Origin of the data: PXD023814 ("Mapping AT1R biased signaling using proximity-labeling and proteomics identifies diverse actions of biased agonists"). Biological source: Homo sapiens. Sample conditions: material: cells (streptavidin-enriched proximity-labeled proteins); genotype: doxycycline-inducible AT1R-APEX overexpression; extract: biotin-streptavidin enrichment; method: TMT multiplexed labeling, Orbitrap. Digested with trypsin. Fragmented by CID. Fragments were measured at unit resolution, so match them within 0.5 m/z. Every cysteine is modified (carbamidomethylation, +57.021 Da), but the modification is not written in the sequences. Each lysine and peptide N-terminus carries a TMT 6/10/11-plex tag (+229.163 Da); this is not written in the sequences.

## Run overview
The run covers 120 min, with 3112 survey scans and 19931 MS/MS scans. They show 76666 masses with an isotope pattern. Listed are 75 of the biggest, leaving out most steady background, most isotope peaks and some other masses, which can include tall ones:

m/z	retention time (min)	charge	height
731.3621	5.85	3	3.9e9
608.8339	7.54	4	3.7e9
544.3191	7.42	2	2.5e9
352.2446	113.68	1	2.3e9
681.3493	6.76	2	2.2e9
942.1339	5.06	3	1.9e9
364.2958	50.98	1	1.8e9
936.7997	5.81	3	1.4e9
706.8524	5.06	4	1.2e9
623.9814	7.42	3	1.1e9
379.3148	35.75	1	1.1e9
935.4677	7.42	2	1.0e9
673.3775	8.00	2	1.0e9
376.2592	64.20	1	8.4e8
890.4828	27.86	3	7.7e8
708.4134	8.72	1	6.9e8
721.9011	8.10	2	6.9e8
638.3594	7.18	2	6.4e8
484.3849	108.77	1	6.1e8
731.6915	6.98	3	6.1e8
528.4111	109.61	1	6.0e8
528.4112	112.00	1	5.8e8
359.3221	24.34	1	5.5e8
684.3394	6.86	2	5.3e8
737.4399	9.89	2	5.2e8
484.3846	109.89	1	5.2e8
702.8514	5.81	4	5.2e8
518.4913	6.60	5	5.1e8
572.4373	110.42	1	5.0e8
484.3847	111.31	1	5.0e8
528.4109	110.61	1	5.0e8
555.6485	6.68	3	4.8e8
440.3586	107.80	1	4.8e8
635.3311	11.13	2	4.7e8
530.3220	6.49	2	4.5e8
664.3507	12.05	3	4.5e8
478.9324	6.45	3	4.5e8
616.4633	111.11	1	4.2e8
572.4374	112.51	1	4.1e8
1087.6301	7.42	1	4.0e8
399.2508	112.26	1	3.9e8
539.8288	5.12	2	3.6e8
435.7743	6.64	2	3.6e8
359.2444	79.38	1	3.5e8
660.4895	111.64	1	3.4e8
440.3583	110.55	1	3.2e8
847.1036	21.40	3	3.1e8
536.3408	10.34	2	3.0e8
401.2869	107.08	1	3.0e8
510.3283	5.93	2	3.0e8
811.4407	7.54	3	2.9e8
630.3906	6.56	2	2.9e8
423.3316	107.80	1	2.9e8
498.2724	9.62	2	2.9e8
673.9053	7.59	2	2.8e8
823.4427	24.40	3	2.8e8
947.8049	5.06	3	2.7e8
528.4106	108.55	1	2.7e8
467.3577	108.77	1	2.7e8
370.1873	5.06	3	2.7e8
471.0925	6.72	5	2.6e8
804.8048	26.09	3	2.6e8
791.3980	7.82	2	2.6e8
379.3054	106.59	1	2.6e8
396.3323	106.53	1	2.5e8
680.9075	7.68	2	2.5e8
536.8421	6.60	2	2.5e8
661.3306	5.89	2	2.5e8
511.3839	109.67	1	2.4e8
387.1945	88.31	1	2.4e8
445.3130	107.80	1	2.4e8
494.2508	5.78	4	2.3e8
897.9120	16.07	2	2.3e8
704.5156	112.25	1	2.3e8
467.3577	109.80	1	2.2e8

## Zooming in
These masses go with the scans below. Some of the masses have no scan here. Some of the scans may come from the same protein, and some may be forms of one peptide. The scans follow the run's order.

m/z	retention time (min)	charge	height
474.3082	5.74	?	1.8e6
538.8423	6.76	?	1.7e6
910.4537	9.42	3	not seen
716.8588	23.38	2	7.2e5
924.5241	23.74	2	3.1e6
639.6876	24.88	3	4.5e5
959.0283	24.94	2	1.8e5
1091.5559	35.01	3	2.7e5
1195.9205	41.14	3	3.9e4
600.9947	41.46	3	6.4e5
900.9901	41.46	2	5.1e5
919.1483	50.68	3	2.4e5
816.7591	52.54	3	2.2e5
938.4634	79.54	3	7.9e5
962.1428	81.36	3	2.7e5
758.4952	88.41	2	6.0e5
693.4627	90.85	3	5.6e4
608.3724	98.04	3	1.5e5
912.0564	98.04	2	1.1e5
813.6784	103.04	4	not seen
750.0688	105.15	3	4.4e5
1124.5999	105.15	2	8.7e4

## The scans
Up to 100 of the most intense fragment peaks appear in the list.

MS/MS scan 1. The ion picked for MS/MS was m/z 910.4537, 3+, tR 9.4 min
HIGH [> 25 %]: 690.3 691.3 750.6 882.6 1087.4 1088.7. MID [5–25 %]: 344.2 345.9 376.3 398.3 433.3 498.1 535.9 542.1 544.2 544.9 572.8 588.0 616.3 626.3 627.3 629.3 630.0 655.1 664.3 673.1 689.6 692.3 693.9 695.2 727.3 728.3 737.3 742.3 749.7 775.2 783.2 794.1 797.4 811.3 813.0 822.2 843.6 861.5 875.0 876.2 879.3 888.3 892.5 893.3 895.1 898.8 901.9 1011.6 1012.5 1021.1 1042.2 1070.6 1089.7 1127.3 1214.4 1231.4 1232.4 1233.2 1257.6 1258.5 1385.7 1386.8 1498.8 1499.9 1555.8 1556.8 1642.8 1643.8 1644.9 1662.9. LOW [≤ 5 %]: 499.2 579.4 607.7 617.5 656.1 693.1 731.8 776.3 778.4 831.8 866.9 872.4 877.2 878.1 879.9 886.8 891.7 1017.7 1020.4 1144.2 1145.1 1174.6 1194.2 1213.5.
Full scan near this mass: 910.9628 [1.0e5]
Putative peptide: NPGQTCEQLQLGSPNGEPCGK
Confidence in the match: 99%
Alternative assignments: none
From: Integrin alpha-4 (ITGA4, P13612)
Ions assigned:
* 376.3 = y1
* 433.3 = y2
* 690.3 = y4
* 1087.4 = y8
* 544.2 = y8^2+
* 1174.6 = y9
* 1231.4 = y10
* 616.3 = y10^2+
* 344.2 = b1
* 626.3 = b4
* 727.3 = b5
* 1257.6 = b9
* 629.3 = b9^2+
* 1385.7 = b10
* 1498.8 = b11
* 749.7 = b11^2+
* 1555.8 = b12
* 778.4 = b12^2+
* 1642.8 = b13
* 822.2 = b13^2+
* 1020.4 = b17^2+
* 1213.5 = y10-H2O
* 813.0 = b13-H2O^2+
* 1011.6 = b17-H2O^2+
* 664.3 = y11-NH3^2+ or y11-H2O^2+
* 691.3 = y4 isotope
* 1232.4 = y10 isotope
* 1386.8 = b10 isotope
* 1556.8 = b12 isotope

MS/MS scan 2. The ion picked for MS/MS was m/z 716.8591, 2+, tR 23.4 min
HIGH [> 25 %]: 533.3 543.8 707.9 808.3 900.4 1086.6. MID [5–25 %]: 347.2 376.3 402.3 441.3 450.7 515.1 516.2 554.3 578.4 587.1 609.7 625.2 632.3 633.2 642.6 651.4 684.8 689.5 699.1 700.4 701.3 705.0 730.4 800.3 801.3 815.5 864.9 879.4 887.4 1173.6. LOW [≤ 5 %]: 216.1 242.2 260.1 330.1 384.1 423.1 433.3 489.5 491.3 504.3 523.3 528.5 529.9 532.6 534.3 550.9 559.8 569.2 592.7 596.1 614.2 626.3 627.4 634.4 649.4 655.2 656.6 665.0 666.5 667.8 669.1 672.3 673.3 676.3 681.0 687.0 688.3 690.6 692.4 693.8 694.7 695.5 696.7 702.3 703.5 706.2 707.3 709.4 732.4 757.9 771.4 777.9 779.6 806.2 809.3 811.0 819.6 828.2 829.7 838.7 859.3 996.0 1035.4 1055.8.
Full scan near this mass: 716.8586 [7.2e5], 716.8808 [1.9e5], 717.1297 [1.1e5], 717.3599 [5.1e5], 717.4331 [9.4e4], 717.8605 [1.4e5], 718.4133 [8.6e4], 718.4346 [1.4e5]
Putative peptide: CNEPAVWSQL
Confidence in the match: 99%
Alternative assignments: none
From: Clathrin heavy chain 1 (CLTC, Q00610) (or a close relative)
Ions assigned:
* 260.1 = y2
* 347.2 = y3
* 533.3 = y4
* 632.3 = y5
* 703.5 = y6
* 800.3 = y7
* 504.3 = b2
* 633.2 = b3
* 730.4 = b4
* 801.3 = b5
* 900.4 = b6
* 1086.6 = b7
* 1173.6 = b8
* 242.2 = y2-H2O
* 330.1 = y3-NH3
* 516.2 = y4-NH3
* 707.9 = prec-H2O^2+
* 534.3 = y4 isotope

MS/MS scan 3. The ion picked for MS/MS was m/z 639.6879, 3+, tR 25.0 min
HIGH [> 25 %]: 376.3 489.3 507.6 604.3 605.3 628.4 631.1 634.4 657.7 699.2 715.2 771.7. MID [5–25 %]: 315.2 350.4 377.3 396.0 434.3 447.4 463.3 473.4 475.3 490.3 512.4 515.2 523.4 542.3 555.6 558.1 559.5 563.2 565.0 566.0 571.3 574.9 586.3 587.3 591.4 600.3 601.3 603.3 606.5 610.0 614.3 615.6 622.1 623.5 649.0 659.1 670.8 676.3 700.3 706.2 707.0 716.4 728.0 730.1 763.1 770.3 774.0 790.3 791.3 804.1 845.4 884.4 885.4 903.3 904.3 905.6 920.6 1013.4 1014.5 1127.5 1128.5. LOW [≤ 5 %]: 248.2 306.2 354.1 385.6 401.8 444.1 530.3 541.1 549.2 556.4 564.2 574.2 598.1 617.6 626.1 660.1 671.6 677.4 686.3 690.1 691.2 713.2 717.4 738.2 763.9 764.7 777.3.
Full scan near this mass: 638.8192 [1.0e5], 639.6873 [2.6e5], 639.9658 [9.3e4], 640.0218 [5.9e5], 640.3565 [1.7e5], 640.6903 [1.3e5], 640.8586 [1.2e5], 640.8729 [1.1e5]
Putative peptide: VGEAIANENWDLK
Confidence in the match: 99%
Alternative assignments: none
From: Alpha-catulin (CTNNAL1, Q9UBT7)
Ions assigned:
* 376.3 = y1
* 489.3 = y2
* 604.3 = y3
* 790.3 = y4
* 904.3 = y5
* 574.2 = y7^2+
* 610.0 = y8^2+
* 515.2 = b3
* 699.2 = b5
* 770.3 = b6
* 884.4 = b7
* 1013.4 = b8
* 507.6 = b8^2+
* 1127.5 = b9
* 657.7 = b10^2+
* 715.2 = b11^2+
* 771.7 = b12^2+
* 586.3 = b4 or y3-H2O
* 377.3 = y1 isotope
* 490.3 = y2 isotope
* 605.3 = y3 isotope
* 700.3 = b5 isotope

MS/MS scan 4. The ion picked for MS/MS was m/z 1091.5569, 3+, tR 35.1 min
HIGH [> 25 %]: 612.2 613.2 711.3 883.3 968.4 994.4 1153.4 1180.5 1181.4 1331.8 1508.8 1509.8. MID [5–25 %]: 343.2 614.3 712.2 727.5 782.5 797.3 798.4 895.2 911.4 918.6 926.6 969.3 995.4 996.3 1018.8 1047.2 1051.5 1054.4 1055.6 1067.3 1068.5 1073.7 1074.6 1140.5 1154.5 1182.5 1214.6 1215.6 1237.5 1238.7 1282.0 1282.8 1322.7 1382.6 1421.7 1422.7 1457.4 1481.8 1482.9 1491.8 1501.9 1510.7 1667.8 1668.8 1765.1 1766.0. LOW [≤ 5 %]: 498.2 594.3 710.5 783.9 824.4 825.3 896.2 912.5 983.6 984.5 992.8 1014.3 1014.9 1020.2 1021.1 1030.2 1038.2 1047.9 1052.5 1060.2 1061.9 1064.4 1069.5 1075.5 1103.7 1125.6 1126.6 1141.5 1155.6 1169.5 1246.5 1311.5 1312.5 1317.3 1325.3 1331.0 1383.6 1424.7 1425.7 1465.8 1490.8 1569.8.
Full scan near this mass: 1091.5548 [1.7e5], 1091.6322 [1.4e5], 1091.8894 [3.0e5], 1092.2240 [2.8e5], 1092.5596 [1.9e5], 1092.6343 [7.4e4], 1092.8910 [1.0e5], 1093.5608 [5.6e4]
Putative peptide: MSVYNAVGEGPSSPPQEVFVGEAVPTAAPR
Confidence in the match: 99%
Alternative assignments: none
From: Protein sidekick-2 (SDK2, Q58EX2)
Ions assigned:
* 343.2 = y3
* 612.2 = y6
* 711.3 = y7
* 782.5 = y8
* 911.4 = y9
* 968.4 = y10
* 1214.6 = y12
* 1667.8 = y16
* 883.3 = y17^2+
* 926.6 = y18^2+
* 1047.2 = y21^2+
* 1140.5 = y23^2+
* 824.4 = b5
* 994.4 = b7
* 1051.5 = b8
* 1180.5 = b9
* 1237.5 = b10
* 1421.7 = b12
* 1508.8 = b13
* 1153.4 = b20^2+
* 1465.8 = b27^2+
* 498.2 = y5-NH3
* 594.3 = y6-H2O
* 1424.7 = y14-H2O
* 1282.0 = y26^2+ or b23^2+
* 613.2 = y6 isotope
* 712.2 = y7 isotope
* 825.3 = b5 isotope
* 912.5 = y9 isotope
* 969.3 = y10 isotope
* 995.4 = b7 isotope
* 1052.5 = b8 isotope
* 1215.6 = y12 isotope
* 1238.7 = b10 isotope
* 1509.8 = b13 isotope

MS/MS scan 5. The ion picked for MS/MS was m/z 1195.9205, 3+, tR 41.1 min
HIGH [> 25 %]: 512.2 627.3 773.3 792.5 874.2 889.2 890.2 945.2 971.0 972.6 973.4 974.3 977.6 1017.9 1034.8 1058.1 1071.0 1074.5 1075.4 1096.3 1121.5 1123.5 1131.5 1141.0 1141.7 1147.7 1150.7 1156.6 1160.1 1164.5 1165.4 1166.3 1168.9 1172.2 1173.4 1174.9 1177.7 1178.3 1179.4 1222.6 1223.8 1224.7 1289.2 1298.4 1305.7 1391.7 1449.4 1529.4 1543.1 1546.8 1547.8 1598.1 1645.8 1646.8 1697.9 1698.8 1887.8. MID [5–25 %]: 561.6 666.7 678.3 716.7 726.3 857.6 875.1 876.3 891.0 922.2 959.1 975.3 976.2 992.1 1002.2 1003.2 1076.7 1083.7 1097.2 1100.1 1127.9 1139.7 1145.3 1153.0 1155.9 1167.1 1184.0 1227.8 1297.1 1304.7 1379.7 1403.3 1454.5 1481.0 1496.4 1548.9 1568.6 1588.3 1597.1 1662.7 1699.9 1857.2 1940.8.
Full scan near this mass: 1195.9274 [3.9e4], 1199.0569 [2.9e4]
Putative peptide: QINCEVTDNSGVVQLDCSIGYIYVDHLSR as its M+2 isotope
Confidence in the match: 90%
Alternative assignments: none
From: Integrin alpha-4 (ITGA4, P13612)
Ions assigned:
* 512.2 = y4
* 627.3 = y5
* 726.3 = y6
* 889.2 = y7
* 1002.2 = y8
* 1222.6 = y10
* 1697.9 = y14
* 1141.0 = y20^2+
* 874.2 = b5
* 973.4 = b6
* 1074.5 = b7
* 1546.8 = b12
* 1645.8 = b13
* 1297.1 = y23-H2O^2+
* 875.1 = b5 isotope
* 890.2 = y7 isotope
* 974.3 = b6 isotope
* 1075.4 = b7 isotope
* 1547.8 = b12 isotope
* 1698.8 = y14 isotope

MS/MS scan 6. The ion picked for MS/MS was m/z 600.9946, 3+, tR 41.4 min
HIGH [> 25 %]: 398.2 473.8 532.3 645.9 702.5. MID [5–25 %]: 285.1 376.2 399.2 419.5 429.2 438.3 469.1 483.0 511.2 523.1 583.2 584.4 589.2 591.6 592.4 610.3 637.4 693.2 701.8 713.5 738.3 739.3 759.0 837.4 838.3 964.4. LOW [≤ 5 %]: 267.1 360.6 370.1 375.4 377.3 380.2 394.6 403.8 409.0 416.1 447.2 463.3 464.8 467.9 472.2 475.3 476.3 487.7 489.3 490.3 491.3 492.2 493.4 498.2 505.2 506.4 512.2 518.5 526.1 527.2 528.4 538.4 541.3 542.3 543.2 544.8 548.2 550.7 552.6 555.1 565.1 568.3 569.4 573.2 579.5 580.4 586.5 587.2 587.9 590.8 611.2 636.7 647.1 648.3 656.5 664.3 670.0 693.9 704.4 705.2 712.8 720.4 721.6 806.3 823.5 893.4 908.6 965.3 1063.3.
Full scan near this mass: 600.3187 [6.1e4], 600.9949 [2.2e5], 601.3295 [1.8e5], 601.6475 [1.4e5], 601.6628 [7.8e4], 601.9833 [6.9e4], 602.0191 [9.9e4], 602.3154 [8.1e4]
Putative peptide: FDVNTSAVQVLIEH
Confidence in the match: 99%
Alternative assignments: none
From: Clathrin heavy chain 1 (CLTC, Q00610)
Ions assigned:
* 285.1 = y2
* 398.2 = y3
* 511.2 = y4
* 610.3 = y5
* 738.3 = y6
* 837.4 = y7
* 492.2 = b2
* 705.2 = b4
* 806.3 = b5
* 893.4 = b6
* 964.4 = b7
* 483.0 = b7^2+
* 532.3 = b8^2+
* 645.9 = b10^2+
* 702.5 = b11^2+
* 473.8 = b7-H2O^2+
* 399.2 = y3 isotope
* 512.2 = y4 isotope
* 611.2 = y5 isotope
* 739.3 = y6 isotope
* 838.3 = y7 isotope
* 965.3 = b7 isotope

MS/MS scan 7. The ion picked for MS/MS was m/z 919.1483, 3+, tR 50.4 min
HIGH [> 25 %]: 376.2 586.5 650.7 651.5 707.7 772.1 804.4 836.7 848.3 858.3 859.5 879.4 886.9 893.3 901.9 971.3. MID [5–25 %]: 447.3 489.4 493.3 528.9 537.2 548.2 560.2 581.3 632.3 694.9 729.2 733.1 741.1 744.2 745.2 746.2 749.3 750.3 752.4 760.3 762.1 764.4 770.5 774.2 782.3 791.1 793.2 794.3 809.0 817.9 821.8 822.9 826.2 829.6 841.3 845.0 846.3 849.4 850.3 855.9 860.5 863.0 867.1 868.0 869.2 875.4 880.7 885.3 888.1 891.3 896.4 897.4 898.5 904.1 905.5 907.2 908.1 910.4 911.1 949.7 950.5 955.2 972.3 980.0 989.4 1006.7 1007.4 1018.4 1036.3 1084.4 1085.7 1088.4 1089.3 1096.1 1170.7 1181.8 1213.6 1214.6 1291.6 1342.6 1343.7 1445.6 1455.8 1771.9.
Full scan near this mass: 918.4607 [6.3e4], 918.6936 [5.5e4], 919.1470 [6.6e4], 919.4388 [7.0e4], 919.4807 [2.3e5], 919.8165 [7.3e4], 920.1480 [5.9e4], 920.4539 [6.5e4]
Putative peptide: GLHIVVHADELEELINYYQDR
Confidence in the match: 99%
Alternative assignments: none
From: Clathrin heavy chain 1 (CLTC, Q00610)
Ions assigned:
* 581.3 = y4
* 744.2 = y5
* 858.3 = y6
* 971.3 = y7
* 1084.4 = y8
* 1213.6 = y9
* 1342.6 = y10
* 1455.8 = y11
* 793.2 = y12^2+
* 537.2 = b3
* 749.3 = b5
* 848.3 = b6
* 493.3 = b7^2+
* 528.9 = b8^2+
* 586.5 = b9^2+
* 650.7 = b10^2+
* 707.7 = b11^2+
* 772.1 = b12^2+
* 836.7 = b13^2+
* 893.3 = b14^2+
* 949.7 = b15^2+
* 1006.7 = b16^2+
* 1088.4 = b17^2+
* 1291.6 = b20^2+
* 632.3 = b4-H2O
* 841.3 = y6-NH3 or y13-H2O^2+
* 849.4 = b6 isotope
* 859.5 = y6 isotope
* 972.3 = y7 isotope
* 1214.6 = y9 isotope

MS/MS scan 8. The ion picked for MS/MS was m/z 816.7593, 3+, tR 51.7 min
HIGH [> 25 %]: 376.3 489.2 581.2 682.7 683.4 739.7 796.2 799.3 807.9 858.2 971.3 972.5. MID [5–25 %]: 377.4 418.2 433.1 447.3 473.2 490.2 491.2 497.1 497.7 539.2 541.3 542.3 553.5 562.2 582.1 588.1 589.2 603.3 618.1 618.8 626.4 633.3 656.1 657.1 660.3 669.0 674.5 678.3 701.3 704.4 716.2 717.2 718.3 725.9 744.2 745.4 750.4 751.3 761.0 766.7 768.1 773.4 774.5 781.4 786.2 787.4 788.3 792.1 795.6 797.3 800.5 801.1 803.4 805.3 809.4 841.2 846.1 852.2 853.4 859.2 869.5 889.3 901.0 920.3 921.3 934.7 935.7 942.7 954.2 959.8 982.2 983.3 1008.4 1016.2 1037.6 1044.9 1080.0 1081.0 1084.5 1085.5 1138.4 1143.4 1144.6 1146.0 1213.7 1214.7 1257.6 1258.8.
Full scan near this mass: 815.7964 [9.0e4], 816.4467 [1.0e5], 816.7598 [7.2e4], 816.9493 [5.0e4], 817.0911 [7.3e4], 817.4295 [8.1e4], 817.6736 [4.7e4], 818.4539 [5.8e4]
Relative to scan 7, this peptide measures about 307.17 Da lighter. Shared peaks include scan 7's y4, y5, y6, y7 and y8. Shifted by that mass, divided by the ion's charge: scan 7's b6 to 541.3 (b3 here), b12^2+ to 618.1 (b9^2+ here), b13^2+ to 682.7 (b10^2+ here), b14^2+ to 739.7 (b11^2+ here), b17^2+ to 934.7 (b14^2+ here).
Putative peptide: IVVHADELEELINYYQDR
Confidence in the match: 99%
Alternative assignments: none
From: Clathrin heavy chain 1 (CLTC, Q00610)
Ions assigned:
* 418.2 = y3
* 581.2 = y4
* 744.2 = y5
* 858.2 = y6
* 971.3 = y7
* 1084.5 = y8
* 541.3 = b3
* 678.3 = b4
* 618.1 = b9^2+
* 682.7 = b10^2+
* 739.7 = b11^2+
* 934.7 = b14^2+
* 1016.2 = b15^2+
* 1080.0 = b16^2+
* 660.3 = b4-H2O
* 954.2 = y15^2+ or y7-NH3
* 582.1 = y4 isotope
* 859.2 = y6 isotope

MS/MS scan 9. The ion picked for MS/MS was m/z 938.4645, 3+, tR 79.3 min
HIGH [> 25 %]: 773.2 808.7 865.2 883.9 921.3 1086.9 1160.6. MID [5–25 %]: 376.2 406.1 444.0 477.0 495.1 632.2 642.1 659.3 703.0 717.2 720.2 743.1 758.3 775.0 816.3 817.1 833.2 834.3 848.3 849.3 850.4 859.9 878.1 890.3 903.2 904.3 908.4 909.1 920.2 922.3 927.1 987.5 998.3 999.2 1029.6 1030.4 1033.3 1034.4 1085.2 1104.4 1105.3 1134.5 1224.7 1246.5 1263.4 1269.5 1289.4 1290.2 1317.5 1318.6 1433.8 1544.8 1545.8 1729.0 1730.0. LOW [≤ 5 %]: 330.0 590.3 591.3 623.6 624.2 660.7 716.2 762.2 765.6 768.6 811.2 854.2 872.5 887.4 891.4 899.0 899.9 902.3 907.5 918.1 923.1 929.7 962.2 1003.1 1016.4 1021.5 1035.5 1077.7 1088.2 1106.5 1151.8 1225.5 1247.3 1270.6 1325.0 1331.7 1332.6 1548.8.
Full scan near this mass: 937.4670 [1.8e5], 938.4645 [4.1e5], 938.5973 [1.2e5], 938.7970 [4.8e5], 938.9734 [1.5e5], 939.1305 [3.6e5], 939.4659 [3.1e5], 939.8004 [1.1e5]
Putative peptide: LDNYDAPDIANIAISNELFEEAF
Confidence in the match: 90%
Alternative assignments: none
From: Clathrin heavy chain 1 (CLTC, Q00610)
Ions assigned:
* 495.1 = y4
* 642.1 = y5
* 1085.2 = y9
* 1269.5 = y11
* 850.4 = b5
* 921.3 = b6
* 1246.5 = b9
* 1317.5 = b10
* 659.3 = b10^2+
* 1544.8 = b12
* 773.2 = b12^2+
* 808.7 = b13^2+
* 1729.0 = b14
* 865.2 = b14^2+
* 908.4 = b15^2+
* 1030.4 = b17^2+
* 1086.9 = b18^2+
* 1224.7 = b20^2+
* 1289.4 = b21^2+
* 624.2 = y5-H2O
* 922.3 = b6 isotope
* 1247.3 = b9 isotope
* 1270.6 = y11 isotope

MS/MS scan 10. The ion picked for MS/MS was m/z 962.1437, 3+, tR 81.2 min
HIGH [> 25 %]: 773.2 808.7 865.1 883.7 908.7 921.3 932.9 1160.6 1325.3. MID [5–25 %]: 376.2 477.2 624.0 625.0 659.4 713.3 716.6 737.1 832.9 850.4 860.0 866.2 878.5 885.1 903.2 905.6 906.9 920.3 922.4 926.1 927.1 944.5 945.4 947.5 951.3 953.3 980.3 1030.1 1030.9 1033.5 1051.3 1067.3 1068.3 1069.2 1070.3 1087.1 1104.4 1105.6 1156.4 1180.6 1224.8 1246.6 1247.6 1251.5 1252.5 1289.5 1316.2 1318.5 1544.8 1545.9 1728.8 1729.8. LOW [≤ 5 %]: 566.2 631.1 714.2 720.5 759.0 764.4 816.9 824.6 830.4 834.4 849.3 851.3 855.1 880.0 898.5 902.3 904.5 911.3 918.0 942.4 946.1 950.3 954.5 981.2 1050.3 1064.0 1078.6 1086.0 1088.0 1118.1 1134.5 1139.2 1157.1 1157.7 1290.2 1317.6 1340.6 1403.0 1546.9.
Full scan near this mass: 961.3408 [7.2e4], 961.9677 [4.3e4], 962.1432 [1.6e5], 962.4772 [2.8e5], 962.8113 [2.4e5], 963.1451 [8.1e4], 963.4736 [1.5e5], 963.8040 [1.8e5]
Compared with scan 9, the neutral mass is about 71.04 Da heavier. The peaks in common include scan 9's b12^2+, b13^2+, b14, b14^2+, b15^2+, b17^2+, b20^2+ and b21^2+. Shifted by that mass: scan 9's y4 to 566.2 (y5 here), y5 to 713.3 (y6 here), y9 to 1156.4 (y10 here), y11 to 1340.6 (y12 here).
Putative peptide: LDNYDAPDIANIAISNELFEEAFA
Confidence in the match: 90%
Alternative assignments: none
From: Clathrin heavy chain 1 (CLTC, Q00610)
Ions assigned:
* 566.2 = y5
* 713.3 = y6
* 1156.4 = y10
* 1340.6 = y12
* 850.4 = b5
* 921.3 = b6
* 1246.6 = b9
* 624.0 = b9^2+
* 1317.6 = b10
* 1544.8 = b12
* 773.2 = b12^2+
* 808.7 = b13^2+
* 1728.8 = b14
* 865.1 = b14^2+
* 908.7 = b15^2+
* 1030.1 = b17^2+
* 1160.6 = b19^2+
* 1224.8 = b20^2+
* 1289.5 = b21^2+
* 1251.5 = y11-H2O
* 1105.6 = a8
* 714.2 = y6 isotope
* 851.3 = b5 isotope
* 922.4 = b6 isotope
* 1252.5 = y11-H2O isotope

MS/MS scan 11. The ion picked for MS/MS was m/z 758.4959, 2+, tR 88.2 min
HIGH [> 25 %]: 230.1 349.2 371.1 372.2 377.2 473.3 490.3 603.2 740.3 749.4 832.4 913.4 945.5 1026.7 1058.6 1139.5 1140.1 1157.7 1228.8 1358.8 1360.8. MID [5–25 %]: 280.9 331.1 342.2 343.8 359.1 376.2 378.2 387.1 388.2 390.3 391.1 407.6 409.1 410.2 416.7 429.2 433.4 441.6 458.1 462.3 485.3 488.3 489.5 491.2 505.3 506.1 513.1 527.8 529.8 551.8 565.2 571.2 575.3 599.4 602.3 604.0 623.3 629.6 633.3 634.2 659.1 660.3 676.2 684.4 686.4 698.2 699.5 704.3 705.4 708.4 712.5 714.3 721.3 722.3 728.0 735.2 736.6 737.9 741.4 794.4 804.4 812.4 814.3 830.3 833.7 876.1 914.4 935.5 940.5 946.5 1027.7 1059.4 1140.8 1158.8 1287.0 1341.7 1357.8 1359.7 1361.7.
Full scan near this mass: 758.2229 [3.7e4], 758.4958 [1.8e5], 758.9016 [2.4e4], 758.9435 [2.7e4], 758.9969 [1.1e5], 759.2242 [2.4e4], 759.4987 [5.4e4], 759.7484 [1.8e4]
Putative peptide: FLITQILVALR
Confidence in the match: 99%
Alternative assignments: none
From: Serine/threonine-protein kinase D1 (PRKD1, Q15139) (or a close relative)
Ions assigned:
* 359.1 = y3
* 458.1 = y4
* 571.2 = y5
* 684.4 = y6
* 812.4 = y7
* 913.4 = y8
* 1026.7 = y9
* 1139.5 = y10
* 377.2 = b1
* 490.3 = b2
* 603.2 = b3
* 704.3 = b4
* 832.4 = b5
* 945.5 = b6
* 1058.6 = b7
* 1157.7 = b8
* 1228.8 = b9
* 1341.7 = b10
* 794.4 = y7-H2O
* 686.4 = b4-H2O
* 349.2 = a1
* 462.3 = a2
* 575.3 = a3
* 749.4 = prec-H2O^2+
* 378.2 = b1 isotope
* 491.2 = b2 isotope
* 705.4 = b4 isotope
* 914.4 = y8 isotope
* 946.5 = b6 isotope
* 1027.7 = y9 isotope
* 1059.4 = b7 isotope
* 1158.8 = b8 isotope

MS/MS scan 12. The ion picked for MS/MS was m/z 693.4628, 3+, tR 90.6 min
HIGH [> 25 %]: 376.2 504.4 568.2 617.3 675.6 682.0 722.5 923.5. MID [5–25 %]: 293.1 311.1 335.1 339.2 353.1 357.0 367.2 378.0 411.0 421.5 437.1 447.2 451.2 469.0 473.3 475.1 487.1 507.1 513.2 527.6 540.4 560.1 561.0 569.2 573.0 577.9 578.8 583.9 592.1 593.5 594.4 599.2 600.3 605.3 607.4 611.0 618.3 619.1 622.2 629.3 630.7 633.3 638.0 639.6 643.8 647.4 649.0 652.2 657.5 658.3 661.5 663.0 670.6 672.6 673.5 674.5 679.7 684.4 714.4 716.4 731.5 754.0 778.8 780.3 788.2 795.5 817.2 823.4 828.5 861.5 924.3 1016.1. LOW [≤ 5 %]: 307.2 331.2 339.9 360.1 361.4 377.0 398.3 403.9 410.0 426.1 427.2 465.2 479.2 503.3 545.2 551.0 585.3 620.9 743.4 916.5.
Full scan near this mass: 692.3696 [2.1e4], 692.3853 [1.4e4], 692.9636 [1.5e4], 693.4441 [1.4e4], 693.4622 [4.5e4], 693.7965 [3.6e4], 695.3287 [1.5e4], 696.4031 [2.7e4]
Putative peptide: ILLLLQPLQTVIQK
Confidence in the match: 99%
Alternative assignments: none
From: Glomulin (GLMN, Q92990)
Ions assigned:
* 376.2 = y1
* 504.4 = y2
* 617.3 = y3
* 716.4 = y4
* 578.8 = y8^2+
* 795.5 = b5
* 923.5 = b6
* 682.0 = b10^2+
* 731.5 = b11^2+
* 788.2 = b12^2+
* 487.1 = y2-NH3
* 722.5 = b11-H2O^2+
* 377.0 = y1 isotope
* 618.3 = y3 isotope

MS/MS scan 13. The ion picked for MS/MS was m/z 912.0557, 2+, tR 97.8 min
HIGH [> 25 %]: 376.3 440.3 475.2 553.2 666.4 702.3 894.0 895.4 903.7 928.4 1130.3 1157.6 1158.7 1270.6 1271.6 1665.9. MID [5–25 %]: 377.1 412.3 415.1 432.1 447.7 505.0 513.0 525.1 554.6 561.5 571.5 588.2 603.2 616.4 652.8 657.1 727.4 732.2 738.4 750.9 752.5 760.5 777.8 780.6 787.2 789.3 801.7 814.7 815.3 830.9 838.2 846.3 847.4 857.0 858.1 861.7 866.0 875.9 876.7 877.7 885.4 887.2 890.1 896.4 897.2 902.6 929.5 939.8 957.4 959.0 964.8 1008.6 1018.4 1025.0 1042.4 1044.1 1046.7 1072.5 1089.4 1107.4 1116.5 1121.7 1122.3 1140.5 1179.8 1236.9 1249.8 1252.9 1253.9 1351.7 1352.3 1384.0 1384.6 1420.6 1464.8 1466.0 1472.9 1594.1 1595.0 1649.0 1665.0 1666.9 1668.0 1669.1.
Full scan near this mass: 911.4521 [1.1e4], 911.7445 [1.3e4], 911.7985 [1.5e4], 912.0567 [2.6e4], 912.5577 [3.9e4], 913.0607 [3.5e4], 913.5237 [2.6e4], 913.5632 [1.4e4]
Putative peptide: PLLLNDLLMVLSPR
Confidence in the match: 99%
Alternative assignments: none
From: Clathrin heavy chain 1 (CLTC, Q00610)
Ions assigned:
* 702.3 = y6
* 815.3 = y7
* 928.4 = y8
* 1157.6 = y10
* 1270.6 = y11
* 440.3 = b2
* 553.2 = b3
* 666.4 = b4
* 780.6 = b5
* 895.4 = b6
* 1008.6 = b7
* 1121.7 = b8
* 1252.9 = b9
* 1351.7 = b10
* 1464.8 = b11
* 1649.0 = b13
* 1140.5 = y10-NH3
* 412.3 = a2
* 752.5 = a5
* 896.4 = b6 isotope
* 929.5 = y8 isotope
* 1158.7 = y10 isotope
* 1253.9 = b9 isotope
* 1271.6 = y11 isotope

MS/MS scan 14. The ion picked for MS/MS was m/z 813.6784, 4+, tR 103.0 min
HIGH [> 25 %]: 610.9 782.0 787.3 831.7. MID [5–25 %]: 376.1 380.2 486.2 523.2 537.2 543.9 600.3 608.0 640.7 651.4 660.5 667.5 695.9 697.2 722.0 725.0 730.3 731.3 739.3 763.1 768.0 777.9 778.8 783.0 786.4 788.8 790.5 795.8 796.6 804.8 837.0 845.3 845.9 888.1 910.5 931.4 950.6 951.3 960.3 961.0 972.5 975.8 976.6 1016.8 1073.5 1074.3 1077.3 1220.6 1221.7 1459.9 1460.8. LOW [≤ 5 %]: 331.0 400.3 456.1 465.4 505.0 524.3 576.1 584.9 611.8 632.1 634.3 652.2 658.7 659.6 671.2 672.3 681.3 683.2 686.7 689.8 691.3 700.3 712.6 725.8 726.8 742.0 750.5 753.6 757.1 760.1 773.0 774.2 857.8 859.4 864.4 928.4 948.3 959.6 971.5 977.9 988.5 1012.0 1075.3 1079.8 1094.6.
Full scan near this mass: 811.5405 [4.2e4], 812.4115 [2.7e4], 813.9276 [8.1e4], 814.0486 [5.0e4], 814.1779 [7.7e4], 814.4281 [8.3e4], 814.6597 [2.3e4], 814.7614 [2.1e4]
Putative peptide: SFEGLFYFLGSIVNFSQDPDVHFK
Confidence in the match: 99%
Alternative assignments: none
From: Clathrin heavy chain 1 (CLTC, Q00610)
Ions assigned:
* 376.1 = y1
* 523.2 = y2
* 971.5 = y6
* 486.2 = y6^2+
* 651.4 = y9^2+
* 725.0 = y10^2+
* 782.0 = y11^2+
* 831.7 = y12^2+
* 888.1 = y13^2+
* 931.4 = y14^2+
* 960.3 = y15^2+
* 1016.8 = y16^2+
* 763.1 = b5
* 910.5 = b6
* 1073.5 = b7
* 537.2 = b7^2+
* 1220.6 = b8
* 610.9 = b8^2+
* 667.5 = b9^2+
* 695.9 = b10^2+
* 795.8 = b12^2+
* 845.9 = b13^2+
* 975.8 = b15^2+
* 787.3 = b12-H2O^2+
* 524.3 = y2 isotope

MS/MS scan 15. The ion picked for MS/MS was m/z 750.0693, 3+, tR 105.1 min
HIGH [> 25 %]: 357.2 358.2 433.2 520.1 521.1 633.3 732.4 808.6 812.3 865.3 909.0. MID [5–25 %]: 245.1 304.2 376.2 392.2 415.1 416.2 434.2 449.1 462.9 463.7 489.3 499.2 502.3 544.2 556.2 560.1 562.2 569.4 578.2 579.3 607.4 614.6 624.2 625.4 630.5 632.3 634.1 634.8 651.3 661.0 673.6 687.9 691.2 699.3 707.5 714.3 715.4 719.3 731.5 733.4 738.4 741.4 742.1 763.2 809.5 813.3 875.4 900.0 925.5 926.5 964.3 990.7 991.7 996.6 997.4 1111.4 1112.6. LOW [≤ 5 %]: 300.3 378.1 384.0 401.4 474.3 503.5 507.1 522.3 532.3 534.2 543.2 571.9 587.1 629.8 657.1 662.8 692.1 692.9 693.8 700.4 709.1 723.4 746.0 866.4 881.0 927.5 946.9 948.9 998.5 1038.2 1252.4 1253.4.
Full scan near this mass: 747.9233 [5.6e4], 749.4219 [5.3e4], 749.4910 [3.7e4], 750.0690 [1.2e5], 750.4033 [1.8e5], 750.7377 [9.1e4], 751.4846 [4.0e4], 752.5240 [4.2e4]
Putative peptide: LLNEIIADFDEIISEER
Confidence in the match: 99%
Alternative assignments: none
From: Adenylate cyclase type 6 (ADCY6, O43306)
Ions assigned:
* 304.2 = y2
* 433.2 = y3
* 520.1 = y4
* 633.3 = y5
* 875.4 = y7
* 569.4 = y9^2+
* 699.3 = b4
* 812.3 = b5
* 925.5 = b6
* 996.6 = b7
* 556.2 = b8^2+
* 629.8 = b9^2+
* 808.6 = b12^2+
* 865.3 = b13^2+
* 909.0 = b14^2+
* 415.1 = y3-H2O
* 521.1 = y4 isotope
* 634.1 = y5 isotope
* 700.4 = b4 isotope
* 813.3 = b5 isotope
* 926.5 = b6 isotope

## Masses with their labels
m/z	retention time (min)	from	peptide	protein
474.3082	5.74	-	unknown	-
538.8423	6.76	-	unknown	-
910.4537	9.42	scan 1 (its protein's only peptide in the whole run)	NPGQTCEQLQLGSPNGEPCGK	ITGA4 (rests on one peptide)
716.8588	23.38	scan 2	CNEPAVWSQL	CLTC (or a close relative)
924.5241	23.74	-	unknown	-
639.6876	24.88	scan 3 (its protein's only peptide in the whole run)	VGEAIANENWDLK	CTNNAL1 (rests on one peptide)
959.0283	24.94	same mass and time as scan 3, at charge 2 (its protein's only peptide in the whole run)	VGEAIANENWDLK	CTNNAL1 (rests on one peptide)
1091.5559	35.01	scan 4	MSVYNAVGEGPSSPPQEVFVGEAVPTAAPR	SDK2
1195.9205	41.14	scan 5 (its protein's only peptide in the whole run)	QINCEVTDNSGVVQLDCSIGYIYVDHLSR as its M+2 isotope	ITGA4 (rests on one peptide)
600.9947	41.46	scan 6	FDVNTSAVQVLIEH	CLTC
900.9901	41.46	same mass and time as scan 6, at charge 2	FDVNTSAVQVLIEH	CLTC
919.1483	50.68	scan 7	GLHIVVHADELEELINYYQDR	CLTC
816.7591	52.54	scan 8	IVVHADELEELINYYQDR	CLTC
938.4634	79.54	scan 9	LDNYDAPDIANIAISNELFEEAF	CLTC
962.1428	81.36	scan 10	LDNYDAPDIANIAISNELFEEAFA	CLTC
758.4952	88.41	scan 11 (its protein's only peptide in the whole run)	FLITQILVALR	PRKD1 (or a close relative) (rests on one peptide)
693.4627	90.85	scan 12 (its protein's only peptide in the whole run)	ILLLLQPLQTVIQK	GLMN (rests on one peptide)
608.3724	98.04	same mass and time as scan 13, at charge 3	PLLLNDLLMVLSPR	CLTC
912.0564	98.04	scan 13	PLLLNDLLMVLSPR	CLTC
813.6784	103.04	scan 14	SFEGLFYFLGSIVNFSQDPDVHFK	CLTC
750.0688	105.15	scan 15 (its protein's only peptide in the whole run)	LLNEIIADFDEIISEER	ADCY6 (rests on one peptide)
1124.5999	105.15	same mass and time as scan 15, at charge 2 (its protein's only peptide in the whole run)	LLNEIIADFDEIISEER	ADCY6 (rests on one peptide)

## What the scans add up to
- Scans 1 and 5: 2 peptides of Integrin alpha-4 (ITGA4, P13612). These scans cover residues 96-116 and 695-723 of its 1032 residues.
- Scans 2, 6, 7, 8, 9, 10, 13 and 14: 8 peptides of Clathrin heavy chain 1 (CLTC, Q00610). These scans cover residues 707-730, 1047-1070, 1075-1088, 1102-1111, 1273-1293 and 1416-1429 of its 1675 residues. 1 of the peptides could also come from a close relative.